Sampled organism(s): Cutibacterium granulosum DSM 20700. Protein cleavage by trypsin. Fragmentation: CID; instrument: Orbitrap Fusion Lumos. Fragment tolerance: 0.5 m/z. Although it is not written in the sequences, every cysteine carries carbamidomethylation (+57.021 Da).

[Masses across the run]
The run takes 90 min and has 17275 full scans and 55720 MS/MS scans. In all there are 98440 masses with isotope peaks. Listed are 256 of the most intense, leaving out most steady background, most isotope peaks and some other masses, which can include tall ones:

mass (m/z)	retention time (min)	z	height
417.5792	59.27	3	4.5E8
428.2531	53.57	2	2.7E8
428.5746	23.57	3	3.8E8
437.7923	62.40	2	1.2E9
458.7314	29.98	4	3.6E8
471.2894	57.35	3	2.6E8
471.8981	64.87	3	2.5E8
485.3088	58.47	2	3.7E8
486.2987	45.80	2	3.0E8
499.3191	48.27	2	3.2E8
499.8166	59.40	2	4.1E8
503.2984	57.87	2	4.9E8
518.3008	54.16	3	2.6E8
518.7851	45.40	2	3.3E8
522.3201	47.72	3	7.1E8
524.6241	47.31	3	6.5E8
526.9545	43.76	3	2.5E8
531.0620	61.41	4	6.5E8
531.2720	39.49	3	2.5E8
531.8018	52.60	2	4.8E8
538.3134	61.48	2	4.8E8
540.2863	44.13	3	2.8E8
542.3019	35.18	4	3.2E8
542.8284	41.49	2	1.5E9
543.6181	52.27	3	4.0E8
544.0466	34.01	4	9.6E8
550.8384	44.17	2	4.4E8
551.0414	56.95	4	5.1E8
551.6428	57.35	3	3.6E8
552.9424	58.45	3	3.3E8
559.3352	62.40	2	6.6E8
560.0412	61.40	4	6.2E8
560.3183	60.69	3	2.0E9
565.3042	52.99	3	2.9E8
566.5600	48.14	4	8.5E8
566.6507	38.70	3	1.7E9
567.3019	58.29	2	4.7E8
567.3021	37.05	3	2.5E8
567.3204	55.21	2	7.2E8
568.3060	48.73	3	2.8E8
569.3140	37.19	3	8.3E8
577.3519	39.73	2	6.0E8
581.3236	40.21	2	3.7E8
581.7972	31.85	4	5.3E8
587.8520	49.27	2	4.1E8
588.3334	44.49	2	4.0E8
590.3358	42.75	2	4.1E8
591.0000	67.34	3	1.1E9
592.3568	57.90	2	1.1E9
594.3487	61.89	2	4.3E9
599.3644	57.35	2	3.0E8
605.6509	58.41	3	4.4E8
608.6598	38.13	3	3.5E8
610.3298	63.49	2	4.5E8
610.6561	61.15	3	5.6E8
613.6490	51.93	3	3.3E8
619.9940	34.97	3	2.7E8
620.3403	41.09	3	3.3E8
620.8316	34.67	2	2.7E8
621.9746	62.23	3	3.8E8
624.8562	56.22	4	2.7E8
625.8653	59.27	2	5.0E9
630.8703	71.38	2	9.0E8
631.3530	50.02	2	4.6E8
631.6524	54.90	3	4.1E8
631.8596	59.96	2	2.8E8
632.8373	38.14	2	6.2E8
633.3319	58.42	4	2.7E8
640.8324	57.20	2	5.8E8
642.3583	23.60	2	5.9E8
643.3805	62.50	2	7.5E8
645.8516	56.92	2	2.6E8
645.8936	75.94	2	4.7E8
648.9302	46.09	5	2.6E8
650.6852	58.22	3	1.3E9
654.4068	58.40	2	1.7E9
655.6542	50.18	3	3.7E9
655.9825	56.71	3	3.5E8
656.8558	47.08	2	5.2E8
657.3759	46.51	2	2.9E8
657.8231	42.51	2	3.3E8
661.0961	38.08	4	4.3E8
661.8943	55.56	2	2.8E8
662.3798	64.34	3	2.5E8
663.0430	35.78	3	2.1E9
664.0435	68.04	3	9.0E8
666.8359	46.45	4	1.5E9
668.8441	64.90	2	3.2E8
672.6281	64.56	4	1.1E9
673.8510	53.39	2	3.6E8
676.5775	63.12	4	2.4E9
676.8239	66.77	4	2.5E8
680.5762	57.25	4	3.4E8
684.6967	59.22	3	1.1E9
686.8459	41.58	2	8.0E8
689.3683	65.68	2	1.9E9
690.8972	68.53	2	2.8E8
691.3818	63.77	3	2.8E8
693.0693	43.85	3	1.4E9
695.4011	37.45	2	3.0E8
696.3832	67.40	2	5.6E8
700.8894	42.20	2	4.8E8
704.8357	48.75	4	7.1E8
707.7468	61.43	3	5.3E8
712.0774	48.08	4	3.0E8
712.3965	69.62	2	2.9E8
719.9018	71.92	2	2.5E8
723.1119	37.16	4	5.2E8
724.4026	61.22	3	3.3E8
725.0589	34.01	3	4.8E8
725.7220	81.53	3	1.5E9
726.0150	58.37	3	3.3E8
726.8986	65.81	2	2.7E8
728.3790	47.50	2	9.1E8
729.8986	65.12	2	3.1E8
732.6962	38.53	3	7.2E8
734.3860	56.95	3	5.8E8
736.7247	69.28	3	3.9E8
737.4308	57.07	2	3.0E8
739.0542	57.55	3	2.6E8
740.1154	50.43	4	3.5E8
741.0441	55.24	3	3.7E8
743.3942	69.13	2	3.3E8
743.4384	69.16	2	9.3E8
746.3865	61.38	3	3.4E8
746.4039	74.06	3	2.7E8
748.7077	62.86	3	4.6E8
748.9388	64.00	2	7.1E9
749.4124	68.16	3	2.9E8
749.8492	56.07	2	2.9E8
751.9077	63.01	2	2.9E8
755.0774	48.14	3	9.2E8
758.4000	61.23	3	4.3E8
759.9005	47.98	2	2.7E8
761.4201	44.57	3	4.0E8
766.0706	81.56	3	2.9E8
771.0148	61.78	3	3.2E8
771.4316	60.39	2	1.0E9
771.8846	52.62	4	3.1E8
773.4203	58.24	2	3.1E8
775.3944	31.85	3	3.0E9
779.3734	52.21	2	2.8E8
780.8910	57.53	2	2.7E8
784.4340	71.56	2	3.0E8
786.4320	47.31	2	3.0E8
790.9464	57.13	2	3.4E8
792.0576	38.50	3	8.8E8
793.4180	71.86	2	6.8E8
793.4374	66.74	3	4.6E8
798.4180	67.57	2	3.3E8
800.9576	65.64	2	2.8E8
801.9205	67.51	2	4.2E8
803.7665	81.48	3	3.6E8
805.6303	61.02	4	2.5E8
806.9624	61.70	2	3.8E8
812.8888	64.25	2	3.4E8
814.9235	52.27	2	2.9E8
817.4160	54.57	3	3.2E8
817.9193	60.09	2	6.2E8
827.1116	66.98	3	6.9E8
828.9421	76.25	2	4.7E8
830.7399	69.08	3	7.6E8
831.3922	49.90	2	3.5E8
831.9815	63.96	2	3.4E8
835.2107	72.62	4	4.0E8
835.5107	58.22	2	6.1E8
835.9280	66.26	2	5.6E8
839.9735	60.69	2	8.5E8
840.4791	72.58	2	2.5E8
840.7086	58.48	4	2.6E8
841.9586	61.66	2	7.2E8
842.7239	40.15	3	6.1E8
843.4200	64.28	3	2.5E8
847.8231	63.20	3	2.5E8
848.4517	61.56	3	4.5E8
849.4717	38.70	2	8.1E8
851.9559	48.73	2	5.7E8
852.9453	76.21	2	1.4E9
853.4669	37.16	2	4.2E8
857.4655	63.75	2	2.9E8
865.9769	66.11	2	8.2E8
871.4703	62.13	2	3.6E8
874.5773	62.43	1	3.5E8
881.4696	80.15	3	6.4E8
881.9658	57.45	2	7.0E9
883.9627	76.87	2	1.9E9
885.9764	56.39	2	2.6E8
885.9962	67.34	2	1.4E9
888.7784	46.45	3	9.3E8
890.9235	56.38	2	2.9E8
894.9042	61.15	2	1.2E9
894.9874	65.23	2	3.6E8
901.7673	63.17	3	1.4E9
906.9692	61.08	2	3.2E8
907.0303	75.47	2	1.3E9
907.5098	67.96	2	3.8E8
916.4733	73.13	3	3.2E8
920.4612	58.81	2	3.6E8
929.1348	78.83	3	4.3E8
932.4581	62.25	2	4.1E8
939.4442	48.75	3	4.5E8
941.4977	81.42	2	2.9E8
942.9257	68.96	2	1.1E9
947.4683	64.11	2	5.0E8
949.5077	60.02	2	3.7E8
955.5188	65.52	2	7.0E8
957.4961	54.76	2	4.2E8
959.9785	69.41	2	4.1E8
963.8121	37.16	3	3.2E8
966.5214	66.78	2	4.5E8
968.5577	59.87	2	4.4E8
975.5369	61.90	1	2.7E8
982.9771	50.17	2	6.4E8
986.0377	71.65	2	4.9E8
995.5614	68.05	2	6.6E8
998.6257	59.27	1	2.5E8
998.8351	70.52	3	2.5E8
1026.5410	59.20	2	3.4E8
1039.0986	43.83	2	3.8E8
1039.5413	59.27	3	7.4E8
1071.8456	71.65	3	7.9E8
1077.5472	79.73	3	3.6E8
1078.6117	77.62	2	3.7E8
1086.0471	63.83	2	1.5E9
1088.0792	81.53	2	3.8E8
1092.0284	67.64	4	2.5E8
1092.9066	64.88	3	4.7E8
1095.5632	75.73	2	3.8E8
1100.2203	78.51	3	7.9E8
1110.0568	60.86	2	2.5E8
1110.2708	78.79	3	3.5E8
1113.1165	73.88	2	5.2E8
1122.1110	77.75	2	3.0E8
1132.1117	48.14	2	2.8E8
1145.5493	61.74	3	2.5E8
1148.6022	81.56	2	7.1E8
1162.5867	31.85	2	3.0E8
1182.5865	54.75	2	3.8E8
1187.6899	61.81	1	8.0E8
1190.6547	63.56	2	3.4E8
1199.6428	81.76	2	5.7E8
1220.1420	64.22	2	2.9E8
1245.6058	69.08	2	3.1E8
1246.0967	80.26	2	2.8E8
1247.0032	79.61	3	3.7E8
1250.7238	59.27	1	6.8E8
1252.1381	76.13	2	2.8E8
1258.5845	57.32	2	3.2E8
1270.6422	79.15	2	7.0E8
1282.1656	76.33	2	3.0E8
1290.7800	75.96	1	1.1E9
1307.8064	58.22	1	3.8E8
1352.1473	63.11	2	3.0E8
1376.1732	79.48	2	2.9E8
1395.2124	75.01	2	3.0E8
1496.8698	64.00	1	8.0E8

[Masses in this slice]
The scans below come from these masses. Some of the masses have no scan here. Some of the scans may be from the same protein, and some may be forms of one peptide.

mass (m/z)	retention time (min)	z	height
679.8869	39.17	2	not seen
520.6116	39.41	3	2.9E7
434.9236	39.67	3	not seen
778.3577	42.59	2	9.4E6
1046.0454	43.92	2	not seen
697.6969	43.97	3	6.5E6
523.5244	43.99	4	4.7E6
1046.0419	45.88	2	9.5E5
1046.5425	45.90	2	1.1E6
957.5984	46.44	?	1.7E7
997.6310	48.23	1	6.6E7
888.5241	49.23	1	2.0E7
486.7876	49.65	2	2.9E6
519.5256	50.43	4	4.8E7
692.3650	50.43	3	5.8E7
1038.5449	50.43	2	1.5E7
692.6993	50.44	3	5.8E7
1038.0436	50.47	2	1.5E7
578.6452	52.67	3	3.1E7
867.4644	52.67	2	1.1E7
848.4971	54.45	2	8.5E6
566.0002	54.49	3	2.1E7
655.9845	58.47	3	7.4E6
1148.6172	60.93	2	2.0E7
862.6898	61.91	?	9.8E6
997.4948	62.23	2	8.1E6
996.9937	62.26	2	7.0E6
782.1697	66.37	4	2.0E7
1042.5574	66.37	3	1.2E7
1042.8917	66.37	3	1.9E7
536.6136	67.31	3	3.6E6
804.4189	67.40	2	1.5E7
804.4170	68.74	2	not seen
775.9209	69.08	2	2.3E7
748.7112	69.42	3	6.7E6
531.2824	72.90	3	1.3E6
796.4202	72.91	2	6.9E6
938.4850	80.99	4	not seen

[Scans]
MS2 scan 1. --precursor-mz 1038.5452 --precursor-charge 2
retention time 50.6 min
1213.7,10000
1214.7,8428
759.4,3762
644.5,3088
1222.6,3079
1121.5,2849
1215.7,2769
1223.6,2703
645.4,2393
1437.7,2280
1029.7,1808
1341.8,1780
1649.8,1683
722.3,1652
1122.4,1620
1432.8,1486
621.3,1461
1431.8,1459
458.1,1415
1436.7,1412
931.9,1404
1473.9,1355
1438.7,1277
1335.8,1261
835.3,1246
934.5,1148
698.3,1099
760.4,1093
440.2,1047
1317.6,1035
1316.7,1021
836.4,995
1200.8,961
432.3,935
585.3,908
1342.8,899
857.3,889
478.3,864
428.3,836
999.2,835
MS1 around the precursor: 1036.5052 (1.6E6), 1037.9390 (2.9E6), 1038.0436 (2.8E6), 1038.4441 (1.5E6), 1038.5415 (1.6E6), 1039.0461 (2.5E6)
Peak labels:
y3+	432.3
y5+	644.5
y6+	759.4
y10+	1213.7
y11+	1341.8
b12+	1316.7
b13+	1431.8
b6-H2O+	585.3
y6+ M+1	760.4
y10+ M+1	1214.7
b12+ M+1	1317.6
y11+ M+1	1342.8
b13+ M+1	1432.8
Call: TISIGMMKPNKDDVIAWR as its M+1 isotope
Assignment confidence: 85%
Other contenders: TISIGMMKPN[Deamidated]KDDVIAWR (prob. 5%)

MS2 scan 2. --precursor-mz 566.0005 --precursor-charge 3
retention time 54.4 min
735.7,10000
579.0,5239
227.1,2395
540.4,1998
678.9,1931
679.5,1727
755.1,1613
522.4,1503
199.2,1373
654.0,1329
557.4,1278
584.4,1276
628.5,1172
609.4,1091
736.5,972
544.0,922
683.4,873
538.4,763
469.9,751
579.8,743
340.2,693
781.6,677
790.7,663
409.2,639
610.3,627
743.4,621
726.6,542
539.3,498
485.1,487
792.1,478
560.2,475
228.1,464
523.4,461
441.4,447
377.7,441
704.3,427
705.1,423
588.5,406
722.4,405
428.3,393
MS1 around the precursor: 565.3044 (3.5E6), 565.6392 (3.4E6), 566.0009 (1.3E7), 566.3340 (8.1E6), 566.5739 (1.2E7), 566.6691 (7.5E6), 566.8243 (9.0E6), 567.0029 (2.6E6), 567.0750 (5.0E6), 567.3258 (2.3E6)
Peak labels:
y10++	579.0
y11++	628.5
y12++	678.9
y13++	735.7
y14++	792.1
b2+	227.1
b3+	340.2
b4+	441.4
b5+	540.4
a2+	199.2
a6+	609.4
b5-H2O+ or y14-H2O+++	522.4
Call: ILLTVPGCPLKDTLR
Assignment confidence: 99%
Other contenders: none

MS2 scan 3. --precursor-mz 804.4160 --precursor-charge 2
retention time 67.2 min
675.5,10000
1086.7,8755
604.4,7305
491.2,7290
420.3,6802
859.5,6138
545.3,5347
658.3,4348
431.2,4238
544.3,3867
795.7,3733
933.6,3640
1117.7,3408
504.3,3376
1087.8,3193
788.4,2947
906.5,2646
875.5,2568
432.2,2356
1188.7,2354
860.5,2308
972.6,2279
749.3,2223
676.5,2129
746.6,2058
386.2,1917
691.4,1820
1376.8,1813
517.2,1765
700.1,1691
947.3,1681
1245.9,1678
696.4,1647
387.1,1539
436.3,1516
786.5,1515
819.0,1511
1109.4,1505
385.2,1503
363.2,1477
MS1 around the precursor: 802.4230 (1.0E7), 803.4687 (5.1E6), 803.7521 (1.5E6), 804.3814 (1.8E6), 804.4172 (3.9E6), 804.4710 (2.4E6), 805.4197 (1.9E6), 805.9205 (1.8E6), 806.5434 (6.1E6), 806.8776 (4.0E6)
Peak labels:
y3+	363.2
y4+	420.3
y5+	491.2
y6+	604.4
y7+	675.5
y8+	788.4
y9+	859.5
y10+	972.6
y11+	1086.7
y11++	544.3
b7+	749.3
b9+	933.6
b11+	1117.7
b12+	1188.7
b13+	1245.9
b14+	1376.8
b5-H2O+	504.3
precursor-H2O++	795.7
y7+ M+1	676.5
y9+ M+1	860.5
y11+ M+1	1087.8
Call: SSM[Oxidation]TVNLALALAGMGR
Assignment confidence: 99%
Other contenders: none

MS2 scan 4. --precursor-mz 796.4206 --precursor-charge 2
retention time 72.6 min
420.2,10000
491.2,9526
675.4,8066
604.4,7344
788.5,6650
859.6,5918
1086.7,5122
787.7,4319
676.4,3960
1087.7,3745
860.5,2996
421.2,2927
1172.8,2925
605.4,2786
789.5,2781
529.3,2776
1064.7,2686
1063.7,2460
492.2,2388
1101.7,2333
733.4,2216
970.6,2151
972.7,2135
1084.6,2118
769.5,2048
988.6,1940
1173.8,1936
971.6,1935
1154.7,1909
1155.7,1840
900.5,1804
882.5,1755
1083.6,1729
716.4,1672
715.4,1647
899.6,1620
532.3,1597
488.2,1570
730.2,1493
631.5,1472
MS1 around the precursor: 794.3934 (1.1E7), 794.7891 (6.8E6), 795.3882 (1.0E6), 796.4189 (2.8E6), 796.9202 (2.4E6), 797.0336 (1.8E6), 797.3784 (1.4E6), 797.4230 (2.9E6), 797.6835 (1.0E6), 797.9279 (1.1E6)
Relative to scan 3, the neutral mass is about 15.99 Da lighter. The peaks in common include that scan's y4+, y5+, y6+, y7+, y8+, y9+, y10+ and y11+. Shifted by that mass: that scan's b7+ to 733.4, b11+ to 1101.7, b12+ to 1172.8.
Peak labels:
y4+	420.2
y5+	491.2
y6+	604.4
y7+	675.4
y8+	788.5
y9+	859.6
y10+	972.7
y11+	1086.7
b7+	733.4
b10+	988.6
b11+	1101.7
b12+	1172.8
b5-H2O+	488.2
b7-H2O+	715.4
b7-NH3+	716.4
b9-NH3+	900.5
b10-H2O+	970.6
b11-H2O+	1083.6
b11-NH3+	1084.6
b12-H2O+	1154.7
precursor-H2O++	787.7
y4+ M+1	421.2
y5+ M+1	492.2
y6+ M+1	605.4
y7+ M+1	676.4
y8+ M+1	789.5
y9+ M+1	860.5
y11+ M+1	1087.7
b12+ M+1	1173.8
Call: SSMTVNLALALAGMGR
Assignment confidence: 99%
Other contenders: none

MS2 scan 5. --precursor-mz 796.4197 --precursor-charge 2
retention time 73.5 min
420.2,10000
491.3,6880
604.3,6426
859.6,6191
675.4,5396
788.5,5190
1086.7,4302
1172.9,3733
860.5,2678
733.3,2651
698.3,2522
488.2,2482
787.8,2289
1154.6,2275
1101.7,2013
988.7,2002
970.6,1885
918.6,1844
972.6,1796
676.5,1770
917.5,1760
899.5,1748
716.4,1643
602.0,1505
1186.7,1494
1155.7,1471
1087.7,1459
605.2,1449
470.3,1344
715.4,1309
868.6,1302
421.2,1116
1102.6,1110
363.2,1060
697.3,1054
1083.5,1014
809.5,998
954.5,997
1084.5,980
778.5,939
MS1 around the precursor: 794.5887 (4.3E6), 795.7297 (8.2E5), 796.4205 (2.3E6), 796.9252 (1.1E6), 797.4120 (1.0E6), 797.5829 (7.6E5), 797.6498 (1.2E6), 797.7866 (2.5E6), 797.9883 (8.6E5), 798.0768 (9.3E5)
Same precursor as scan 4. Recurring here: that scan's y4+, y5+, y6+, y7+, y8+, y9+, y10+ and y11+.
Peak labels:
y3+	363.2
y4+	420.2
y5+	491.3
y6+	604.3
y7+	675.4
y8+	788.5
y9+	859.6
y10+	972.6
y11+	1086.7
b7+	733.3
b9+	917.5
b10+	988.7
b11+	1101.7
b12+	1172.9
b5-H2O+	488.2
b7-H2O+	715.4
b7-NH3+	716.4
b9-H2O+	899.5
b10-H2O+	970.6
b11-H2O+	1083.5
b12-H2O+	1154.6
precursor-H2O++	787.8
y4+ M+1	421.2
y6+ M+1	605.2
y7+ M+1	676.5
y9+ M+1	860.5
y11+ M+1	1087.7
b11+ M+1	1102.6
b12-H2O+ M+1	1155.7
Call: SSMTVNLALALAGMGR
Assignment confidence: 99%
Other contenders: none

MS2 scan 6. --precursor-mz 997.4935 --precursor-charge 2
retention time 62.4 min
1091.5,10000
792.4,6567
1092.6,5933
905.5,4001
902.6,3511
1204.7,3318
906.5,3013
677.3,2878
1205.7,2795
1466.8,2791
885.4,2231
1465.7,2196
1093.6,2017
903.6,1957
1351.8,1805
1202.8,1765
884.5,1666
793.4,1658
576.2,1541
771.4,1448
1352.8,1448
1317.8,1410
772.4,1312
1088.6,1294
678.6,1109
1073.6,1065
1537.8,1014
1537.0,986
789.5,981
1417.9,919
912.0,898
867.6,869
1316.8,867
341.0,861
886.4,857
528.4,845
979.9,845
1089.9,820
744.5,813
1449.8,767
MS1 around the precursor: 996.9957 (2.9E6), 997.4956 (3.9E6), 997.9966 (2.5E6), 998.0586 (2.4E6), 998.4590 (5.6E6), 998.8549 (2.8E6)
Peak labels:
y6+	576.2
y7+	677.3
y8+	792.4
y9+	905.5
y10+	1091.5
y11+	1204.7
y12+	1351.8
y13+	1465.7
y17++	912.0
b6+	528.4
b8+	789.5
b9+	902.6
b10+	1088.6
b12+	1316.8
y10-H2O+	1073.6
y16-H2O++	867.6
b8-H2O+	771.4
b9-H2O+	884.5
b9-NH3+	885.4
y8+ M+1	793.4
b9-NH3+ M+1	886.4
b9+ M+1	903.6
y10+ M+1	1092.6
y11+ M+1	1205.7
y12+ M+1	1352.8
Call: VAASQANFIWLDTGGDTAR as its M+1 isotope
Assignment confidence: 99%
Other contenders: none

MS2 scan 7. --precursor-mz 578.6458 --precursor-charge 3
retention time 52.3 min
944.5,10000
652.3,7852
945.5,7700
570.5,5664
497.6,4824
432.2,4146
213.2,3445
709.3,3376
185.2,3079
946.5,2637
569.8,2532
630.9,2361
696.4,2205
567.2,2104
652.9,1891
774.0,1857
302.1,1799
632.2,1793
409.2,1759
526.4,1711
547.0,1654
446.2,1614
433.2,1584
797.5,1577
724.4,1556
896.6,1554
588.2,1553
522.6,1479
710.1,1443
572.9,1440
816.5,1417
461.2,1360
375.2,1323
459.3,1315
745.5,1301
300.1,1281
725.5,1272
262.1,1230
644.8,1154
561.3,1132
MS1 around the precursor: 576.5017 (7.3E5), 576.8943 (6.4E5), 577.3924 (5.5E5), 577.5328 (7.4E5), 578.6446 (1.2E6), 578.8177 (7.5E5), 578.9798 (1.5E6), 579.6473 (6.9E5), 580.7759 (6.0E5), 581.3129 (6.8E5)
Peak labels:
y2+	262.1
y3+	375.2
y4+	446.2
y8+	896.6
y9++	497.6
y10++	547.0
y12++	652.3
y13++	709.3
b4+	432.2
b12++	644.8
b3-H2O+	300.1
b7-NH3+	724.4
precursor-H2O+++	572.9
b4+ M+1	433.2
Call: STENPLVPAIHEALSR
Assignment confidence: 99%
Other contenders: none

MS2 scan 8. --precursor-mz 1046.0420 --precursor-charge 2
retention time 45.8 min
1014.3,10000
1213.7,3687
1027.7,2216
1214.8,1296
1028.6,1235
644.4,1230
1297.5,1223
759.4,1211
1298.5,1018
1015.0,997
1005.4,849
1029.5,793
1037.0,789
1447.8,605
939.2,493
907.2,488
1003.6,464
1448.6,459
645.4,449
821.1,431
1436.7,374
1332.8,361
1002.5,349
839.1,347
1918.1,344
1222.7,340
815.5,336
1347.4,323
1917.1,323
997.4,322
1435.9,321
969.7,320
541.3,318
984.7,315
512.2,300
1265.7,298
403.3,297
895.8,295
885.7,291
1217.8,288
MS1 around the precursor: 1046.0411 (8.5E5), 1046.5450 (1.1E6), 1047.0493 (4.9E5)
Peak labels:
y5+	644.4
y6+	759.4
y8+	1002.5
y10+	1213.7
y14++	839.1
y16++	939.2
b11+	1217.8
b12+	1332.8
b13+	1447.8
b17+	1917.1
y8-H2O+	984.7
precursor-H2O++	1037.0
y5+ M+1	645.4
y10+ M+1	1214.8
b13+ M+1	1448.6
b17+ M+1	1918.1
Call: TISIGM[Oxidation]MKPNKDDVIAWR
Assignment confidence: 55%
Other contenders: TISIGMM[Oxidation]KPNKDDVIAWR (prob. 45%)

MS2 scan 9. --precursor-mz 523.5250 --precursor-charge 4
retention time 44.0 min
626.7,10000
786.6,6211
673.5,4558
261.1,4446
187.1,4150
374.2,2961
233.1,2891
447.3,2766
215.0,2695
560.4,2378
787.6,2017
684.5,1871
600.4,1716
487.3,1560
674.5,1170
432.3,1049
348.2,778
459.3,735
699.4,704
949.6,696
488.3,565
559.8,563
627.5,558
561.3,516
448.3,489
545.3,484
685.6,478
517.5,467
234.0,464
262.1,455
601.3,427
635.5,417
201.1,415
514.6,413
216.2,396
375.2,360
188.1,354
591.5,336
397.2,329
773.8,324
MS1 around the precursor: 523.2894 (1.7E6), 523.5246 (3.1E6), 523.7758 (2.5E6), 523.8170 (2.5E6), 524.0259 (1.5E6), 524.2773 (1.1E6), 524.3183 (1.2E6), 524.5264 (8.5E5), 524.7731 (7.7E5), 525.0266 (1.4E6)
Peak labels:
y3+	432.3
y16+++	626.7
b2+	215.0
b14++	773.8
b4-H2O+	397.2
b11-H2O++	600.4
a2+	187.1
Call: TISIGM[Oxidation]MKPNKDDVIAWR
Assignment confidence: 50%
Other contenders: TISIGMM[Oxidation]KPNKDDVIAWR (prob. 35%)

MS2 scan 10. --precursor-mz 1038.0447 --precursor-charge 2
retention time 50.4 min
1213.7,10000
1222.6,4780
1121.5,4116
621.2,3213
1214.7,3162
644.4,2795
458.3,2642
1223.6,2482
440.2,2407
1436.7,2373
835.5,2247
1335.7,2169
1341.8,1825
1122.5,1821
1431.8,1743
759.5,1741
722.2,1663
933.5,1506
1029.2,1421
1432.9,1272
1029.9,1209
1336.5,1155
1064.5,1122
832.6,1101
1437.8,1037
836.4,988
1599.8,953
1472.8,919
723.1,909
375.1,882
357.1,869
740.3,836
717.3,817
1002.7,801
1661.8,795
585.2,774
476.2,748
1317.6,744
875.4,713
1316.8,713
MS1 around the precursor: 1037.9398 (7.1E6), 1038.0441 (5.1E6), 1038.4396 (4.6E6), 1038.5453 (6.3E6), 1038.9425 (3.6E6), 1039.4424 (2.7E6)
Peak labels:
y5+	644.4
y6+	759.5
y8+	1002.7
y10+	1213.7
y11+	1341.8
y12+	1472.8
b12+	1316.8
b13+	1431.8
b6-H2O+	585.2
precursor-H2O++	1029.2
y10+ M+1	1214.7
b13+ M+1	1432.9
Call: TISIGMMKPNKDDVIAWR
Assignment confidence: 90%
Other contenders: none

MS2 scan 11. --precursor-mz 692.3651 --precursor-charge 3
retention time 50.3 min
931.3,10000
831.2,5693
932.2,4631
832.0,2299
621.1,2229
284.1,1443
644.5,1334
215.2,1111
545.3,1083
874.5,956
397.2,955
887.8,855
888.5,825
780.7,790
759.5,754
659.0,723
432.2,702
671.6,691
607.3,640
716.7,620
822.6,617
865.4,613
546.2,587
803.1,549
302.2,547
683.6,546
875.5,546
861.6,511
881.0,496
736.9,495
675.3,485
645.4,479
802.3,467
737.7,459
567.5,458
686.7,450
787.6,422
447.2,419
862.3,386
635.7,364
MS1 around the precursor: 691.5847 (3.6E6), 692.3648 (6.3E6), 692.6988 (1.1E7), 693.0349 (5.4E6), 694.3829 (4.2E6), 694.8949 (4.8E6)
Peak labels:
y3+	432.2
y4+	545.3
y5+	644.5
y6+	759.5
y7+	874.5
y10++	607.3
y11++	671.6
y12++	736.9
y14++	831.2
y15++	887.8
y16++	931.3
y16+++	621.1
b2+	215.2
b3+	302.2
b8+	862.3
b3-H2O+	284.1
b4-H2O+	397.2
y5+ M+1	645.4
y7+ M+1	875.5
Call: TISIGMMKPNKDDVIAWR
Assignment confidence: 99%
Other contenders: none

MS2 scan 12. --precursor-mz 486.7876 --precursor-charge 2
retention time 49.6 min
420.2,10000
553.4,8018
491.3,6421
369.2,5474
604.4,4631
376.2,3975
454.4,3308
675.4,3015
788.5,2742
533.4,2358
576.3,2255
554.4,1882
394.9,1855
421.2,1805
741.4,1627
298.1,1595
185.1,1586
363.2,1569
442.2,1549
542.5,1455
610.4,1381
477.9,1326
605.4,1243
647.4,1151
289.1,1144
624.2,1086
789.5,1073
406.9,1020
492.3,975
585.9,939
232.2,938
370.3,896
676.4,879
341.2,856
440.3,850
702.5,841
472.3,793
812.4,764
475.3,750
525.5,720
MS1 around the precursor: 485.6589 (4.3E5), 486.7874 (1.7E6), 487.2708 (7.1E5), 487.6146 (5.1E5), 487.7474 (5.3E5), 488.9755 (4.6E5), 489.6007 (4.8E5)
Compared with scan 5, the neutral mass is about 619.26 Da lighter. Recurring here: scan 5's y3+, y4+, y5+, y6+, y7+ and y8+. Shifted by that mass: that scan's b9+ to 298.1 (b3+ here), b10+ to 369.2 (b4+ here), b12+ to 553.4 (b6+ here).
Peak labels:
y2+	232.2
y3+	363.2
y4+	420.2
y5+	491.3
y6+	604.4
y7+	675.4
y8+	788.5
y8++	394.9
b2+	185.1
b3+	298.1
b4+	369.2
b6+	553.4
b7+	610.4
b8+	741.4
a4+	341.2
a6+	525.5
precursor-H2O++	477.9
b4+ M+1	370.3
y4+ M+1	421.2
y5+ M+1	492.3
b6+ M+1	554.4
y6+ M+1	605.4
y7+ M+1	676.4
y8+ M+1	789.5
Call: LALALAGMGR
Assignment confidence: 99%
Other contenders: none

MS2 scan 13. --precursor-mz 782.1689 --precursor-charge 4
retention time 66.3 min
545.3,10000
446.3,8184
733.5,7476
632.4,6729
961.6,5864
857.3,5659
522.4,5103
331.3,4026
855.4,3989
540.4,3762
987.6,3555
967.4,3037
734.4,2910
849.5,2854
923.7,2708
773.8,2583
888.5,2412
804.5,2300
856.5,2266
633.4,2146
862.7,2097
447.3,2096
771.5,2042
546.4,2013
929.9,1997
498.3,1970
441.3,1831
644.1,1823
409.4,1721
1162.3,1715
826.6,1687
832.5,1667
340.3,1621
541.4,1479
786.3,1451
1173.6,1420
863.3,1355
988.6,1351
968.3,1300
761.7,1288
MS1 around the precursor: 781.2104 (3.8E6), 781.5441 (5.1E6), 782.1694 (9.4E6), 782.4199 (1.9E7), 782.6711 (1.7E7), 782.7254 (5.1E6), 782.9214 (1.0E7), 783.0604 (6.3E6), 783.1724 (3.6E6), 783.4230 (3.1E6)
Against scan 2, this peptide measures about 1429.67 Da heavier. Shared peaks include that scan's b3+, b4+ and b5+.
Peak labels:
y3+	331.3
y4+	446.3
y5+	545.3
y6+	632.4
y7+	733.5
y8+	804.5
y26+++	929.9
b3+	340.3
b4+	441.3
b5+	540.4
b14++	761.7
b17++	961.6
b23+++	832.5
b5-H2O+	522.4
y18++ or y27+++	967.4
y4+ M+1	447.3
b5+ M+1	541.4
y5+ M+1	546.4
y6+ M+1	633.4
y7+ M+1	734.4
Call: ILLTVPGCPLKDTLREDVTEAATSVDGVR
Assignment confidence: 90%
Other contenders: none

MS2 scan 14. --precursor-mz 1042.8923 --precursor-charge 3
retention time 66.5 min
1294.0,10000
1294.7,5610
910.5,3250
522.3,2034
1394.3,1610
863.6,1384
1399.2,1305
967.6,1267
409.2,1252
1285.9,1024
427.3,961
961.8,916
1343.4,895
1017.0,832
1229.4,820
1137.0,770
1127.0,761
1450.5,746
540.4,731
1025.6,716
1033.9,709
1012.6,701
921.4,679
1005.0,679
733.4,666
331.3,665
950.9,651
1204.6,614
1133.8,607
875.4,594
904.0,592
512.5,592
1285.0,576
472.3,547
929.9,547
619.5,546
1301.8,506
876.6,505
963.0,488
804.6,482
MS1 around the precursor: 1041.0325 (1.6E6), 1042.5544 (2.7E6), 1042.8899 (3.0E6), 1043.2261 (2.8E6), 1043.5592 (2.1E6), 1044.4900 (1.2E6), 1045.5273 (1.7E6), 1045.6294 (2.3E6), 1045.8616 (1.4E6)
Peak labels:
y3+	331.3
y7+	733.4
y8+	804.6
y9+	875.4
y12+	1204.6
y18++	967.6
y24++	1294.0
y25++	1343.4
y27++	1450.5
y28+++	1005.0
b5+	540.4
b16++	904.0
b17++	961.8
b5-H2O+	522.3
b6-H2O+	619.5
Call: ILLTVPGCPLKDTLREDVTEAATSVDGVR as its M+1 isotope
Assignment confidence: 90%
Other contenders: none

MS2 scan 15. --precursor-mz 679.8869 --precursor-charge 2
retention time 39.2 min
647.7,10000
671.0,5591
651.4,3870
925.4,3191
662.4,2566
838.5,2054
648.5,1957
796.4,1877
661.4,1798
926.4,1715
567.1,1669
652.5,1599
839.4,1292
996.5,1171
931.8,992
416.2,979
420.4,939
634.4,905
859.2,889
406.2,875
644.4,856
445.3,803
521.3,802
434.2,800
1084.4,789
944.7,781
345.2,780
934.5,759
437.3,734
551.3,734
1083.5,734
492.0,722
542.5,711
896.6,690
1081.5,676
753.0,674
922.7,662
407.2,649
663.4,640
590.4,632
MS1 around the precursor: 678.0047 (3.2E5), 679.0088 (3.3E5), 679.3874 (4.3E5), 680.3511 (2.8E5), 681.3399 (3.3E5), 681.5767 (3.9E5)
Peak labels: nothing assigned
Call: no peptide assigned

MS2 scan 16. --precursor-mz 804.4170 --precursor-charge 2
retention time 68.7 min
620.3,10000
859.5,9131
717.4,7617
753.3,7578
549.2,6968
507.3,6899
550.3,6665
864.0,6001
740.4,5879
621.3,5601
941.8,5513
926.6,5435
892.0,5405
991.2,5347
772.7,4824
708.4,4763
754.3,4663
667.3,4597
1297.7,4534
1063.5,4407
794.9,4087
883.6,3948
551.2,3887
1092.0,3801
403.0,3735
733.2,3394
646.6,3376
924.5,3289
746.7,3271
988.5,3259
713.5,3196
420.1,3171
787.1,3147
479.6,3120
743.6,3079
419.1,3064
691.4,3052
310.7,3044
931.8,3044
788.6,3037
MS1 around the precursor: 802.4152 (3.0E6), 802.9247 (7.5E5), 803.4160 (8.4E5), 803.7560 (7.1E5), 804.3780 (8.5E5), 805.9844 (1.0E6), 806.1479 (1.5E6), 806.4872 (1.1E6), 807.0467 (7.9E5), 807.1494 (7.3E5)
Against scan 4, this peptide measures about 15.99 Da heavier. Recurring here: scan 4's b7+. Shifted by that mass: scan 4's y5+ to 507.3, y7+ to 691.4.
Peak labels:
y5+	507.3
y7+	691.4
y8++	403.0
y14++	717.4
b7+	733.2
y6+ or b6+	620.3
y10+ or b10+	988.5
Call: SSMTVNLALALAGM[Oxidation]GR
Assignment confidence: 90%
Other contenders: none

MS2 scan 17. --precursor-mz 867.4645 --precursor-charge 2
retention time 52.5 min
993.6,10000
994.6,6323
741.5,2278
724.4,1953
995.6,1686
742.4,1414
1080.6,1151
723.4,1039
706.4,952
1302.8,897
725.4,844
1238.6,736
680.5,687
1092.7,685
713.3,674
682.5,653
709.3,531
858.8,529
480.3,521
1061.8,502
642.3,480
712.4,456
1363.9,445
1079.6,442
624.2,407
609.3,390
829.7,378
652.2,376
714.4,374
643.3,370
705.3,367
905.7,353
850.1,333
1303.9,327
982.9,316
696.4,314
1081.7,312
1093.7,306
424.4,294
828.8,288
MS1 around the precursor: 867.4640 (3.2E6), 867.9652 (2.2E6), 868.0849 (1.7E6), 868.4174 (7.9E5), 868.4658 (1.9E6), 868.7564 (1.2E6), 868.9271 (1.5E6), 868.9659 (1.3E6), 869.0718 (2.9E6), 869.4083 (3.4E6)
Peak labels:
y6+	712.4
y9+	993.6
y10+	1092.7
y12+	1302.8
b6+	642.3
b7+	741.5
b6-H2O+	624.2
b7-H2O+	723.4
b7-NH3+	724.4
a7+	713.3
b7-NH3+ M+1	725.4
b7+ M+1	742.4
y9+ M+1	994.6
y10+ M+1	1093.7
y12+ M+1	1303.9
Call: STENPLVPAIHEALSR
Assignment confidence: 90%
Other contenders: none

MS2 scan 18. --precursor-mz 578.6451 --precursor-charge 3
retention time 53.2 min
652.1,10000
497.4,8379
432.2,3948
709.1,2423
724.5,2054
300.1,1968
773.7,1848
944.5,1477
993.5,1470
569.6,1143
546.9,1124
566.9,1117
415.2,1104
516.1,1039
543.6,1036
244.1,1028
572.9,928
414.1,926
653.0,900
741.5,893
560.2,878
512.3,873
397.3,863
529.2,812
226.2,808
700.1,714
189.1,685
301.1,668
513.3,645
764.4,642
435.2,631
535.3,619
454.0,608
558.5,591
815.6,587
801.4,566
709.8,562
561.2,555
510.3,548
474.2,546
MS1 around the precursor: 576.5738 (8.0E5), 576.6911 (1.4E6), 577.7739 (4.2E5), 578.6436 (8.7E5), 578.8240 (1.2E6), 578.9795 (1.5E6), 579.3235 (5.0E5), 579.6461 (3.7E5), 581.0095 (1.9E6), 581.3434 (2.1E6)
Same precursor as scan 7. The peaks in common include that scan's b4+, y9++, y10++, y12++ and y13++.
Peak labels:
y9+	993.5
y9++	497.4
y10++	546.9
y12++	652.1
y12+++	435.2
y13++	709.1
y14++	773.7
y14+++	516.1
b2+	189.1
b4+	432.2
b5+	529.2
b7+	741.5
y2-H2O+	244.1
y13-H2O++	700.1
y14-H2O++	764.4
b3-H2O+	300.1
b4-H2O+	414.1
b4-NH3+	415.2
b7-NH3+	724.5
precursor-H2O+++	572.9
Call: STENPLVPAIHEALSR
Assignment confidence: 90%
Other contenders: none

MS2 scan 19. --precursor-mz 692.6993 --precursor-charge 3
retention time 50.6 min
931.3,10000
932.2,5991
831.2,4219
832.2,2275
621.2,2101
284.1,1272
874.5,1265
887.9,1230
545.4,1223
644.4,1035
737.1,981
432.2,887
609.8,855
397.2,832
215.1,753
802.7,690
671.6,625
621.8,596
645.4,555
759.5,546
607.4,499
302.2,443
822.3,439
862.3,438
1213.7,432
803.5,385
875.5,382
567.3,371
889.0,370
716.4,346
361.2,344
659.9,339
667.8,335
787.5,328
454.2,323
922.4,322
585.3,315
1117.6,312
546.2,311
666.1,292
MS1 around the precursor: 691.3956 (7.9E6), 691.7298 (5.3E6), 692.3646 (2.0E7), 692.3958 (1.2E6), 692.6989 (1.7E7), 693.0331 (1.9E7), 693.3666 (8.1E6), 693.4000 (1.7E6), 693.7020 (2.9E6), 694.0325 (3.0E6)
Peak labels:
y2+	361.2
y3+	432.2
y4+	545.4
y5+	644.4
y6+	759.5
y7+	874.5
y10+	1213.7
y10++	607.4
y11++	671.6
y12++	737.1
y13++	802.7
y14++	831.2
y15++	887.9
y16++	931.3
y16+++	621.2
b2+	215.1
b3+	302.2
b3-H2O+	284.1
b4-H2O+	397.2
b6-H2O+	585.3
y4+ M+1	546.2
y5+ M+1	645.4
y7+ M+1	875.5
Call: TISIGMMKPNKDDVIAWR as its M+1 isotope
Assignment confidence: 99%
Other contenders: none

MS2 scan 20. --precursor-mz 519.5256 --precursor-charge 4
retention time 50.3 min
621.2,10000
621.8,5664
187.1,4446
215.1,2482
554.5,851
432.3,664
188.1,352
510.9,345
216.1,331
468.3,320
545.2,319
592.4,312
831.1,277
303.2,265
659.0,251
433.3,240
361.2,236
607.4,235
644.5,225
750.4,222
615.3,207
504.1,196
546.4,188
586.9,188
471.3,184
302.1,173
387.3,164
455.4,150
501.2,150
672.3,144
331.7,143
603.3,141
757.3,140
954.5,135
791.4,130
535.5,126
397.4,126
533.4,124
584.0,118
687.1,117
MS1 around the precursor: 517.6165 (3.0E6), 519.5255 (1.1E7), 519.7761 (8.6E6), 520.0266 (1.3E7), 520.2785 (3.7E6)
The same neutral mass as scan 11, at another charge and at about the same time. Recurring here: scan 11's b2+, y3+, y4+, y5+, y10++, y14++ and y16+++.
Peak labels:
y2+	361.2
y3+	432.3
y4+	545.2
y5+	644.5
y10++	607.4
y14++	831.1
y14+++	554.5
y16+++	621.2
b2+	215.1
a2+	187.1
y3+ M+1	433.3
Call: TISIGMMKPNKDDVIAWR
Assignment confidence: 99%
Other contenders: none

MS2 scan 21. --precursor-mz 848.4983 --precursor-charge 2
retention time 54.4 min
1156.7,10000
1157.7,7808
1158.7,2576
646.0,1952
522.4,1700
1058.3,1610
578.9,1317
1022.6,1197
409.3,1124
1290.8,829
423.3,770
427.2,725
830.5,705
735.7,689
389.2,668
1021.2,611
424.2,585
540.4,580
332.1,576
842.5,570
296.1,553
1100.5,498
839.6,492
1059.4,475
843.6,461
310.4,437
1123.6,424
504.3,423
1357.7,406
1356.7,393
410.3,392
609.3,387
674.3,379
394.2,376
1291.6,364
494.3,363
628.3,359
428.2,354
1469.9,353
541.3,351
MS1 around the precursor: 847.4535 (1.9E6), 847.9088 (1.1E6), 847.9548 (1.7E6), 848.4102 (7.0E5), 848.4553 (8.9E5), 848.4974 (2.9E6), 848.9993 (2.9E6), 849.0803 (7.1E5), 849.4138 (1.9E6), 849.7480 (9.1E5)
The same neutral mass as scan 2, in a different charge state and at about the same time. Shared peaks include that scan's b5+, y10++ and y11++.
Peak labels:
y3+	389.2
y4+	504.3
y7+	842.5
y10+	1156.7
y10++	578.9
y11++	628.3
y12+	1356.7
y13+	1469.9
b5+	540.4
b4-H2O+	423.3
b5-H2O+	522.4
b12-NH3+	1290.8
a6+	609.3
precursor-H2O++	839.6
y10+ M+1	1157.7
b12-NH3+ M+1	1291.6
y12+ M+1	1357.7
Call: ILLTVPGCPLKDTLR
Assignment confidence: 99%
Other contenders: none

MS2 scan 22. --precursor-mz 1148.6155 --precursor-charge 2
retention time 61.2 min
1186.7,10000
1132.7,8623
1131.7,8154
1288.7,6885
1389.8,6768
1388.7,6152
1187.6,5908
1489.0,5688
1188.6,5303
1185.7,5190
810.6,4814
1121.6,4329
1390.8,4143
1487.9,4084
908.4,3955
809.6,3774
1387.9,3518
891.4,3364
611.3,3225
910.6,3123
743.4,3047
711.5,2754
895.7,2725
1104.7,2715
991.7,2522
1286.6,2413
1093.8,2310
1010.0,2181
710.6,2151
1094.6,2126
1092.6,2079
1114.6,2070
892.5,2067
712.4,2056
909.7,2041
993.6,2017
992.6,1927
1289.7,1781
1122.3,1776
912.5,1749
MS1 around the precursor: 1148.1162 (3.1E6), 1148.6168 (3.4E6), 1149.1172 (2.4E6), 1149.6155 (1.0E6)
Peak labels:
y11+	1185.7
y12+	1286.6
y13+	1387.9
b7+	710.6
b8+	809.6
b9+	908.4
b10-H2O+	991.7
b11-H2O+	1092.6
b10-H2O+ M+1	992.6
Call: VPTAEVLVVTTPQQAASEVAER as its M+1 isotope
Assignment confidence: 55%
Other contenders: none

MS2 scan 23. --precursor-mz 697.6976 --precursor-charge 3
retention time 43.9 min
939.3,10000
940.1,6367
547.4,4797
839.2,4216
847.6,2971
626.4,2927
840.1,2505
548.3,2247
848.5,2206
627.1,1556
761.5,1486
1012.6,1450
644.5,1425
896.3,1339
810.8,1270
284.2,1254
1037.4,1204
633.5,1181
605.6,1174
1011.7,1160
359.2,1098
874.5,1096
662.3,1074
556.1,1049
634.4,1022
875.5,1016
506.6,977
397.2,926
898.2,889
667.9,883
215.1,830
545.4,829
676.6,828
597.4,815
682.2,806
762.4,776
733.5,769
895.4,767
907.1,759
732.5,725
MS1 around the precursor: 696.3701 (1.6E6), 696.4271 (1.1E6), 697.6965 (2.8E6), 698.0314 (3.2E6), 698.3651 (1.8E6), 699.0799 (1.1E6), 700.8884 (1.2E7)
Compared with scan 11, this peptide measures about 16.00 Da heavier. The peaks in common include scan 11's b2+, y5+ and y7+. Shifted by that mass, divided by the ion's charge: scan 11's y14++ to 839.2, y15++ to 895.4, y16++ to 939.3.
Peak labels:
y5+	644.5
y7+	874.5
y13++	810.8
y14++	839.2
y15++	895.4
y15+++	597.4
y16++	939.3
b2+	215.1
b3-H2O+	284.2
b4-H2O+	397.2
b7-H2O+	732.5
y4+ or b10++	545.4
y5-H2O+ or y16+++	626.4
Call: TISIGMM[Oxidation]KPNKDDVIAWR
Assignment confidence: 60%
Other contenders: TISIGM[Oxidation]MKPNKDDVIAWR (prob. 25%)

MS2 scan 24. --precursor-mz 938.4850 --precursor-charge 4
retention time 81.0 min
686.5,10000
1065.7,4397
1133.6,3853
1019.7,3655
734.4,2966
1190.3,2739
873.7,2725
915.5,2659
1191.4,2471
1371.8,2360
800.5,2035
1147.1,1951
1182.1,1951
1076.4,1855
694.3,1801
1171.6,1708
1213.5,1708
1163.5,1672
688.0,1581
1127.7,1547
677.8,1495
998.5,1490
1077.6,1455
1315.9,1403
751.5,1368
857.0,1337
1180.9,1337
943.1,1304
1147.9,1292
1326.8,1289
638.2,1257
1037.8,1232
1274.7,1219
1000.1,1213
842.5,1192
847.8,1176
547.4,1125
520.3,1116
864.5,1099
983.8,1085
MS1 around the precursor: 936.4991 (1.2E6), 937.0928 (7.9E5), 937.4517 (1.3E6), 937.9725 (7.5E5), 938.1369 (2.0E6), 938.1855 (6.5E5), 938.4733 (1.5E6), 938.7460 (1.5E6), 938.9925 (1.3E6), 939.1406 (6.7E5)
Peak labels:
y7+	734.4
y13+	1274.7
y14+	1371.8
y14++	686.5
y16++	800.5
y17++	857.0
y29+++	1037.8
b19++	1076.4
b20++	1133.6
b21++	1190.3
b24++	1315.9
y10+ or b18++	1019.7
Call: ALTQLLADVHWGDLDYLLLDLPPGTGDIAMSLGQK as its M+1 isotope
Assignment confidence: 60%
Other contenders: ALTQ[Deamidated]LLADVHWGDLDYLLLDLPPGTGDIAMSLGQK (prob. 20%)

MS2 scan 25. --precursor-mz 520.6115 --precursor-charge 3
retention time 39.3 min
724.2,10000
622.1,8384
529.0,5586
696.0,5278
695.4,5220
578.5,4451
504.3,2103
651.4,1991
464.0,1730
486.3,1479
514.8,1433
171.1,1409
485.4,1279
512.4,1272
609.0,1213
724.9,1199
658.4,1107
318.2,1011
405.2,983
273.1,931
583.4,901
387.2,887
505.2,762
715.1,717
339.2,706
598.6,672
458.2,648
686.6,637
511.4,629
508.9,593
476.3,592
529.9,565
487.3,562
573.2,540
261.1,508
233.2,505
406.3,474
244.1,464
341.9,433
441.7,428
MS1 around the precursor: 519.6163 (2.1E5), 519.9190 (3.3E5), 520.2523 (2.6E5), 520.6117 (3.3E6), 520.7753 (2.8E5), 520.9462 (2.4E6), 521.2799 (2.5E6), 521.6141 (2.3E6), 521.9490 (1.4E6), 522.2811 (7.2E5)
Peak labels:
y4+	512.4
y5+	583.4
y6++	341.9
y8++	441.7
y9++	485.4
y10++	529.0
y11++	578.5
y12++	622.1
y13++	695.4
y13+++	464.0
y14++	724.2
b2+	171.1
b3+	318.2
b4+	405.2
b5+	504.3
b4-H2O+	387.2
b5-H2O+	486.3
precursor-H2O+++	514.8
b5-H2O+ M+1	487.3
b5+ M+1	505.2
Call: IGFSVSSAEVAHTVR
Assignment confidence: 99%
Other contenders: none

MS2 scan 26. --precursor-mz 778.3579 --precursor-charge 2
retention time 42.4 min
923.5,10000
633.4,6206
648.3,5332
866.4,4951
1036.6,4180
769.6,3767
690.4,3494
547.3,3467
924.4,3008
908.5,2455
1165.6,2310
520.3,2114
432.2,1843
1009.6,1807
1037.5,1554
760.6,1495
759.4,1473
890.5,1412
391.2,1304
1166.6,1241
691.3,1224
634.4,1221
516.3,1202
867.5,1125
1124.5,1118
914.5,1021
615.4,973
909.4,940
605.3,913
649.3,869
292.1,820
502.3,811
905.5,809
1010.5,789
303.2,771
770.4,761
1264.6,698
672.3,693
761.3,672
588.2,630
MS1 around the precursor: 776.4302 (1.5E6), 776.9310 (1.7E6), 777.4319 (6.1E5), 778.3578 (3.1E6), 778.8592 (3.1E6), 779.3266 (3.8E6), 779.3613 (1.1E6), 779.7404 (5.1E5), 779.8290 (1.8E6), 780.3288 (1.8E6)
Peak labels:
y2+	303.2
y3+	432.2
y4+	547.3
y5+	648.3
y7+	866.4
y8+	923.5
y9+	1036.6
y10+	1165.6
y11+	1264.6
b3+	292.1
b4+	391.2
b5+	520.3
b6+	633.4
b7+	690.4
b9+	908.5
b10+	1009.6
b11+	1124.5
y8-H2O+	905.5
b5-H2O+	502.3
b6-H2O+	615.4
b7-H2O+	672.3
b8-H2O+	759.4
b9-H2O+	890.5
a6+	605.3
precursor-H2O++	769.6
b6+ M+1	634.4
y5+ M+1	649.3
b7+ M+1	691.3
y7+ M+1	867.5
b9+ M+1	909.4
y8+ M+1	924.4
b10+ M+1	1010.5
y9+ M+1	1037.5
y10+ M+1	1166.6
Call: GAYVELGSMTDEQR
Assignment confidence: 99%
Other contenders: none

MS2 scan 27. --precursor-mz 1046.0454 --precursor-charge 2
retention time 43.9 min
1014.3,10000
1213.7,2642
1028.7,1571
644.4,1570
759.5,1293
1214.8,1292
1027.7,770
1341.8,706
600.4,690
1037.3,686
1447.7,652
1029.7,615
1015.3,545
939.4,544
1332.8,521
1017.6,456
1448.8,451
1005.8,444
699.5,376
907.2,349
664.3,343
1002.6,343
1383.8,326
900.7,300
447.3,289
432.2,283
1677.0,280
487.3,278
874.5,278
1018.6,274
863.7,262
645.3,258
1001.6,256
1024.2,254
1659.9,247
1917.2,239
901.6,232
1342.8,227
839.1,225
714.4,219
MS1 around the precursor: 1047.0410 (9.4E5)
Compared with scan 10, the neutral mass is about 16.00 Da heavier. The peaks in common include scan 10's y5+, y6+, y8+, y10+ and y11+. Shifted by that mass: that scan's b12+ to 1332.8, b13+ to 1447.7.
Peak labels:
y3+	432.2
y5+	644.4
y6+	759.5
y7+	874.5
y8+	1002.6
y10+	1213.7
y11+	1341.8
y14+	1677.0
y14++	839.1
b12+	1332.8
b13+	1447.7
b17+	1917.2
y5+ M+1	645.3
y10+ M+1	1214.8
y11+ M+1	1342.8
b13+ M+1	1448.8
Call: TISIGMM[Oxidation]KPNKDDVIAWR
Assignment confidence: 55%
Other contenders: TISIGM[Oxidation]MKPNKDDVIAWR (prob. 45%)

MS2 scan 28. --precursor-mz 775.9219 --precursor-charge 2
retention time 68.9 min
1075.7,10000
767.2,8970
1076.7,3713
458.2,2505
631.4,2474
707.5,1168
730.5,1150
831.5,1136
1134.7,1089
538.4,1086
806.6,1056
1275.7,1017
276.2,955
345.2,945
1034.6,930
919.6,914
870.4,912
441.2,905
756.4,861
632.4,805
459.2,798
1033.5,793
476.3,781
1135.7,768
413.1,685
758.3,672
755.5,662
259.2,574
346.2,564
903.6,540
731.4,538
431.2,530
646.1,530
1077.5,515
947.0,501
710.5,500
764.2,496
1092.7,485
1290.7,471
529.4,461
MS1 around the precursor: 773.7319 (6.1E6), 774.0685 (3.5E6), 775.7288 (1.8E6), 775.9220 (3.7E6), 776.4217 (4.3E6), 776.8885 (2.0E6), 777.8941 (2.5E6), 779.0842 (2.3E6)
Peak labels:
y6+	631.4
y7+	730.5
y8+	831.5
y10+	1075.7
y10++	538.4
y12+	1275.7
b2+	276.2
b4+	476.3
y10-H2O++	529.4
b2-NH3+	259.2
b3-H2O+	345.2
b4-H2O+	458.2
b8-NH3+	903.6
precursor-H2O++	767.2
y6+ M+1	632.4
y7+ M+1	731.4
y10+ M+1	1076.7
Call: QFSLPFTVTNLAGR
Assignment confidence: 90%
Other contenders: none

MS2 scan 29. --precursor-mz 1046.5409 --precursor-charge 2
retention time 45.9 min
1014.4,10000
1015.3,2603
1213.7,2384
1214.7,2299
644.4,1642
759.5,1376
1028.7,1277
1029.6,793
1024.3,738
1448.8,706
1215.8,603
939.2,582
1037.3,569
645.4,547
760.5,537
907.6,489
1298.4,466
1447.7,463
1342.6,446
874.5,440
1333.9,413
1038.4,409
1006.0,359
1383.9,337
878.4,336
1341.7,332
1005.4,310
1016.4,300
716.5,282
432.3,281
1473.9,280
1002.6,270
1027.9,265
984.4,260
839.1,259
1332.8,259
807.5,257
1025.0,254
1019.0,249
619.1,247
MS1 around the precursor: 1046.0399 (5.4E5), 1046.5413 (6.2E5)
Peak labels:
y3+	432.3
y5+	644.4
y6+	759.5
y7+	874.5
y8+	1002.6
y10+	1213.7
y11+	1341.7
y14++	839.1
y16++	939.2
b8+	878.4
b12+	1332.8
b13+	1447.7
y5+ M+1	645.4
y6+ M+1	760.5
y10+ M+1	1214.7
Call: TISIGM[Oxidation]MKPNKDDVIAWR as its M+1 isotope
Assignment confidence: 65%
Other contenders: TISIGMM[Oxidation]KPNKDDVIAWR as its M+1 isotope (prob. 25%); TISIGM[Oxidation]MKPN[Deamidated]KDDVIAWR (prob. 10%)

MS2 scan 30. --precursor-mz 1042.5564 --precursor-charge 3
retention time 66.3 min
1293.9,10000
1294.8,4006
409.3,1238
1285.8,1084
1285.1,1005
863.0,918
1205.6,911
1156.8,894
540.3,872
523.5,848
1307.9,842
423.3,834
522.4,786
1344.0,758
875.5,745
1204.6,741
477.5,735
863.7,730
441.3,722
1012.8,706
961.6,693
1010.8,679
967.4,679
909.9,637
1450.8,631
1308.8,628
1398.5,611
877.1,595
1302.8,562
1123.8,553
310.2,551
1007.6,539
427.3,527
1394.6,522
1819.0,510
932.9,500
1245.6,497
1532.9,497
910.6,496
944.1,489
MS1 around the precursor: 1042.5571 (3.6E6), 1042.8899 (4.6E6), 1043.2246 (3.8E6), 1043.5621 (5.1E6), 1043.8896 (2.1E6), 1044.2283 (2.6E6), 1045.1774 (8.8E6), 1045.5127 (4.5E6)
Against scan 21, the neutral mass is about 1429.67 Da heavier. Shared peaks include scan 21's b5+. Shifted by that mass, divided by the ion's charge: scan 21's y3+ to 1819.0 (y17+ here), y10++ to 1293.9 (y24++ here).
Peak labels:
y9+	875.5
y12+	1204.6
y17+	1819.0
y17++	909.9
y23++	1245.6
y24++	1293.9
y24+++	863.0
b4+	441.3
b5+	540.3
b12+	1307.9
b26++	1398.5
b4-H2O+	423.3
b5-H2O+	522.4
b5-NH3+	523.5
y24-H2O++ or y24-NH3++	1285.1
b12+ M+1	1308.8
Call: ILLTVPGCPLKDTLREDVTEAATSVDGVR
Assignment confidence: 90%
Other contenders: none

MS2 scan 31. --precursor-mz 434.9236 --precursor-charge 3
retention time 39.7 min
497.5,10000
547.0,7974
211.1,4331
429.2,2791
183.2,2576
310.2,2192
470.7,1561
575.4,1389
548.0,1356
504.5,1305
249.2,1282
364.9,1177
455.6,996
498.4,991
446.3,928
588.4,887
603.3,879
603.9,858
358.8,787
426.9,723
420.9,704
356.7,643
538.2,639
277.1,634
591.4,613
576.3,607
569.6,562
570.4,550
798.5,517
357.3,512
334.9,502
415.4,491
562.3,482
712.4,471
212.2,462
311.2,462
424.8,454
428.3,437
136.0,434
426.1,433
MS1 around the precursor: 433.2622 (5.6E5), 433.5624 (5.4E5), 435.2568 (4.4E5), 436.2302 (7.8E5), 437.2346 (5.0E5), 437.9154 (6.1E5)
Against scan 18, this peptide measures about 431.16 Da lighter. Recurring here: scan 18's y9++ and y10++. Shifted by that mass: scan 18's b7+ to 310.2 (b3+ here).
Peak labels:
y4+	446.3
y5+	575.4
y6+	712.4
y6++	356.7
y9++	497.5
y10++	547.0
y11++	603.3
b2+	211.1
b3+	310.2
b6+	591.4
b7++	364.9
y4-H2O+	428.3
a2+	183.2
y5+ M+1	576.3
Call: PLVPAIHEALSR
Assignment confidence: 99%
Other contenders: none

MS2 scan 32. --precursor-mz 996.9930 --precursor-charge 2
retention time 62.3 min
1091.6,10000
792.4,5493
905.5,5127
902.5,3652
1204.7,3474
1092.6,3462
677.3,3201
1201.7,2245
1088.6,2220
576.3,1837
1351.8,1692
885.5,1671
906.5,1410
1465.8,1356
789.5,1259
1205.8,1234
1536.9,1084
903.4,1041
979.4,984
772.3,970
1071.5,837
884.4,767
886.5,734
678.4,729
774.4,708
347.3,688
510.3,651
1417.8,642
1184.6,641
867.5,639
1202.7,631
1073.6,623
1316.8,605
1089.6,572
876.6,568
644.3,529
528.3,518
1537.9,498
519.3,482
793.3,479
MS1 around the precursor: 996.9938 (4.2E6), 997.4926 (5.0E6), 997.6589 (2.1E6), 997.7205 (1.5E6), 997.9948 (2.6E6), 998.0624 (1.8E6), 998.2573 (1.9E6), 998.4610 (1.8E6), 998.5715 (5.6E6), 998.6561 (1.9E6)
Peak labels:
y3+	347.3
y5+	519.3
y6+	576.3
y7+	677.3
y8+	792.4
y9+	905.5
y10+	1091.6
y11+	1204.7
y12+	1351.8
y13+	1465.8
y14+	1536.9
y16++	876.6
b6+	528.3
b8+	789.5
b9+	902.5
b10+	1088.6
b11+	1201.7
b12+	1316.8
b13+	1417.8
y8-H2O+	774.4
y10-H2O+	1073.6
y16-H2O++	867.5
b6-H2O+	510.3
b8-NH3+	772.3
b9-H2O+	884.4
b9-NH3+	885.5
b10-NH3+	1071.5
b11-NH3+	1184.6
y7+ M+1	678.4
y8+ M+1	793.3
b9-NH3+ M+1	886.5
b9+ M+1	903.4
y9+ M+1	906.5
b10+ M+1	1089.6
y10+ M+1	1092.6
b11+ M+1	1202.7
y11+ M+1	1205.8
y14+ M+1	1537.9
Call: VAASQANFIWLDTGGDTAR
Assignment confidence: 99%
Other contenders: none

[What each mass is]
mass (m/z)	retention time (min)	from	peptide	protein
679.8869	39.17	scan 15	unlabelled	-
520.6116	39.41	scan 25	IGFSVSSAEVAHTVR	Putative phenylalanine aminotransferase (U1FDW9)
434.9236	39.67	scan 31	PLVPAIHEALSR	Iron-sulfur cluster carrier protein (A0A9X5LSM9)
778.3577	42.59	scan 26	GAYVELGSMTDEQR	Iron-sulfur cluster carrier protein (A0A9X5LSM9)
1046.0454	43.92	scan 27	TISIGMM[Oxidation]KPNKDDVIAWR (site uncertain)	Iron-sulfur cluster carrier protein (A0A9X5LSM9)
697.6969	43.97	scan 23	TISIGMM[Oxidation]KPNKDDVIAWR (site uncertain)	Iron-sulfur cluster carrier protein (A0A9X5LSM9)
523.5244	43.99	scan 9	TISIGM[Oxidation]MKPNKDDVIAWR (site uncertain)	Iron-sulfur cluster carrier protein (A0A9X5LSM9)
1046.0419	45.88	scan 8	TISIGM[Oxidation]MKPNKDDVIAWR (site uncertain)	Iron-sulfur cluster carrier protein (A0A9X5LSM9)
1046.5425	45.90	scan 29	TISIGM[Oxidation]MKPNKDDVIAWR as its M+1 isotope (modification uncertain)	Iron-sulfur cluster carrier protein (A0A9X5LSM9)
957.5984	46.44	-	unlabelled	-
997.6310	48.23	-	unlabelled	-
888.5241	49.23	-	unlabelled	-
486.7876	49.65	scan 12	LALALAGMGR	Iron-sulfur cluster carrier protein (A0A9X5LSM9)
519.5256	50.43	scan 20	TISIGMMKPNKDDVIAWR	Iron-sulfur cluster carrier protein (A0A9X5LSM9)
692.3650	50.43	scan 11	TISIGMMKPNKDDVIAWR	Iron-sulfur cluster carrier protein (A0A9X5LSM9)
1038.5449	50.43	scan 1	TISIGMMKPNKDDVIAWR as its M+1 isotope	Iron-sulfur cluster carrier protein (A0A9X5LSM9)
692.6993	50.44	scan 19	TISIGMMKPNKDDVIAWR as its M+1 isotope	Iron-sulfur cluster carrier protein (A0A9X5LSM9)
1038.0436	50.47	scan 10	TISIGMMKPNKDDVIAWR	Iron-sulfur cluster carrier protein (A0A9X5LSM9)
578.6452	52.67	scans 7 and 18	STENPLVPAIHEALSR	Iron-sulfur cluster carrier protein (A0A9X5LSM9)
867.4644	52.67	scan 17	STENPLVPAIHEALSR	Iron-sulfur cluster carrier protein (A0A9X5LSM9)
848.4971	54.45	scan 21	ILLTVPGCPLKDTLR	Iron-sulfur cluster carrier protein (A0A9X5LSM9)
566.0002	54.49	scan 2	ILLTVPGCPLKDTLR	Iron-sulfur cluster carrier protein (A0A9X5LSM9)
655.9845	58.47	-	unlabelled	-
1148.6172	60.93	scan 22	VPTAEVLVVTTPQQAASEVAER as its M+1 isotope (uncertain)	Iron-sulfur cluster carrier protein (A0A9X5LSM9), if the peptide is right
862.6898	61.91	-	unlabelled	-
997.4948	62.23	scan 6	VAASQANFIWLDTGGDTAR as its M+1 isotope	Putative phenylalanine aminotransferase (U1FDW9)
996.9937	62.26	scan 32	VAASQANFIWLDTGGDTAR	Putative phenylalanine aminotransferase (U1FDW9)
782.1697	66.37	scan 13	ILLTVPGCPLKDTLREDVTEAATSVDGVR	Iron-sulfur cluster carrier protein (A0A9X5LSM9)
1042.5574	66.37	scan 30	ILLTVPGCPLKDTLREDVTEAATSVDGVR	Iron-sulfur cluster carrier protein (A0A9X5LSM9)
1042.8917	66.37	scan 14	ILLTVPGCPLKDTLREDVTEAATSVDGVR as its M+1 isotope	Iron-sulfur cluster carrier protein (A0A9X5LSM9)
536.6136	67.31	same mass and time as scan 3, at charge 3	SSM[Oxidation]TVNLALALAGMGR	Iron-sulfur cluster carrier protein (A0A9X5LSM9)
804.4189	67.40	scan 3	SSM[Oxidation]TVNLALALAGMGR	Iron-sulfur cluster carrier protein (A0A9X5LSM9)
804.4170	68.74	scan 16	SSMTVNLALALAGM[Oxidation]GR	Iron-sulfur cluster carrier protein (A0A9X5LSM9)
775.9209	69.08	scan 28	QFSLPFTVTNLAGR	Putative phenylalanine aminotransferase (U1FDW9)
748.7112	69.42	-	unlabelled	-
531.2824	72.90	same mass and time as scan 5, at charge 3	SSMTVNLALALAGMGR	Iron-sulfur cluster carrier protein (A0A9X5LSM9)
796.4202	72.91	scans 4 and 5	SSMTVNLALALAGMGR	Iron-sulfur cluster carrier protein (A0A9X5LSM9)
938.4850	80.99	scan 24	ALTQLLADVHWGDLDYLLLDLPPGTGDIAMSLGQK as its M+1 isotope (uncertain)	Iron-sulfur cluster carrier protein (A0A9X5LSM9), if the peptide is right

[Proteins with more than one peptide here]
- Scans 1, 2, 3, 4, 5, 7, 8, 9, 10, 11, 12, 13, 14, 16, 17, 18, 19, 20, 21, 23, 26, 27, 29, 30 and 31: 8 peptides of Iron-sulfur cluster carrier protein (L860_08140, A0A9X5LSM9). These scans cover residues 2-17, 48-90, 130-145 and 187-204 of its 387 residues. Scans 22 and 24 may belong here too.
- Scans 6, 25, 28 and 32: 3 peptides of Putative phenylalanine aminotransferase (H641_03220, U1FDW9). These scans cover residues 230-258 and 295-313 of its 357 residues.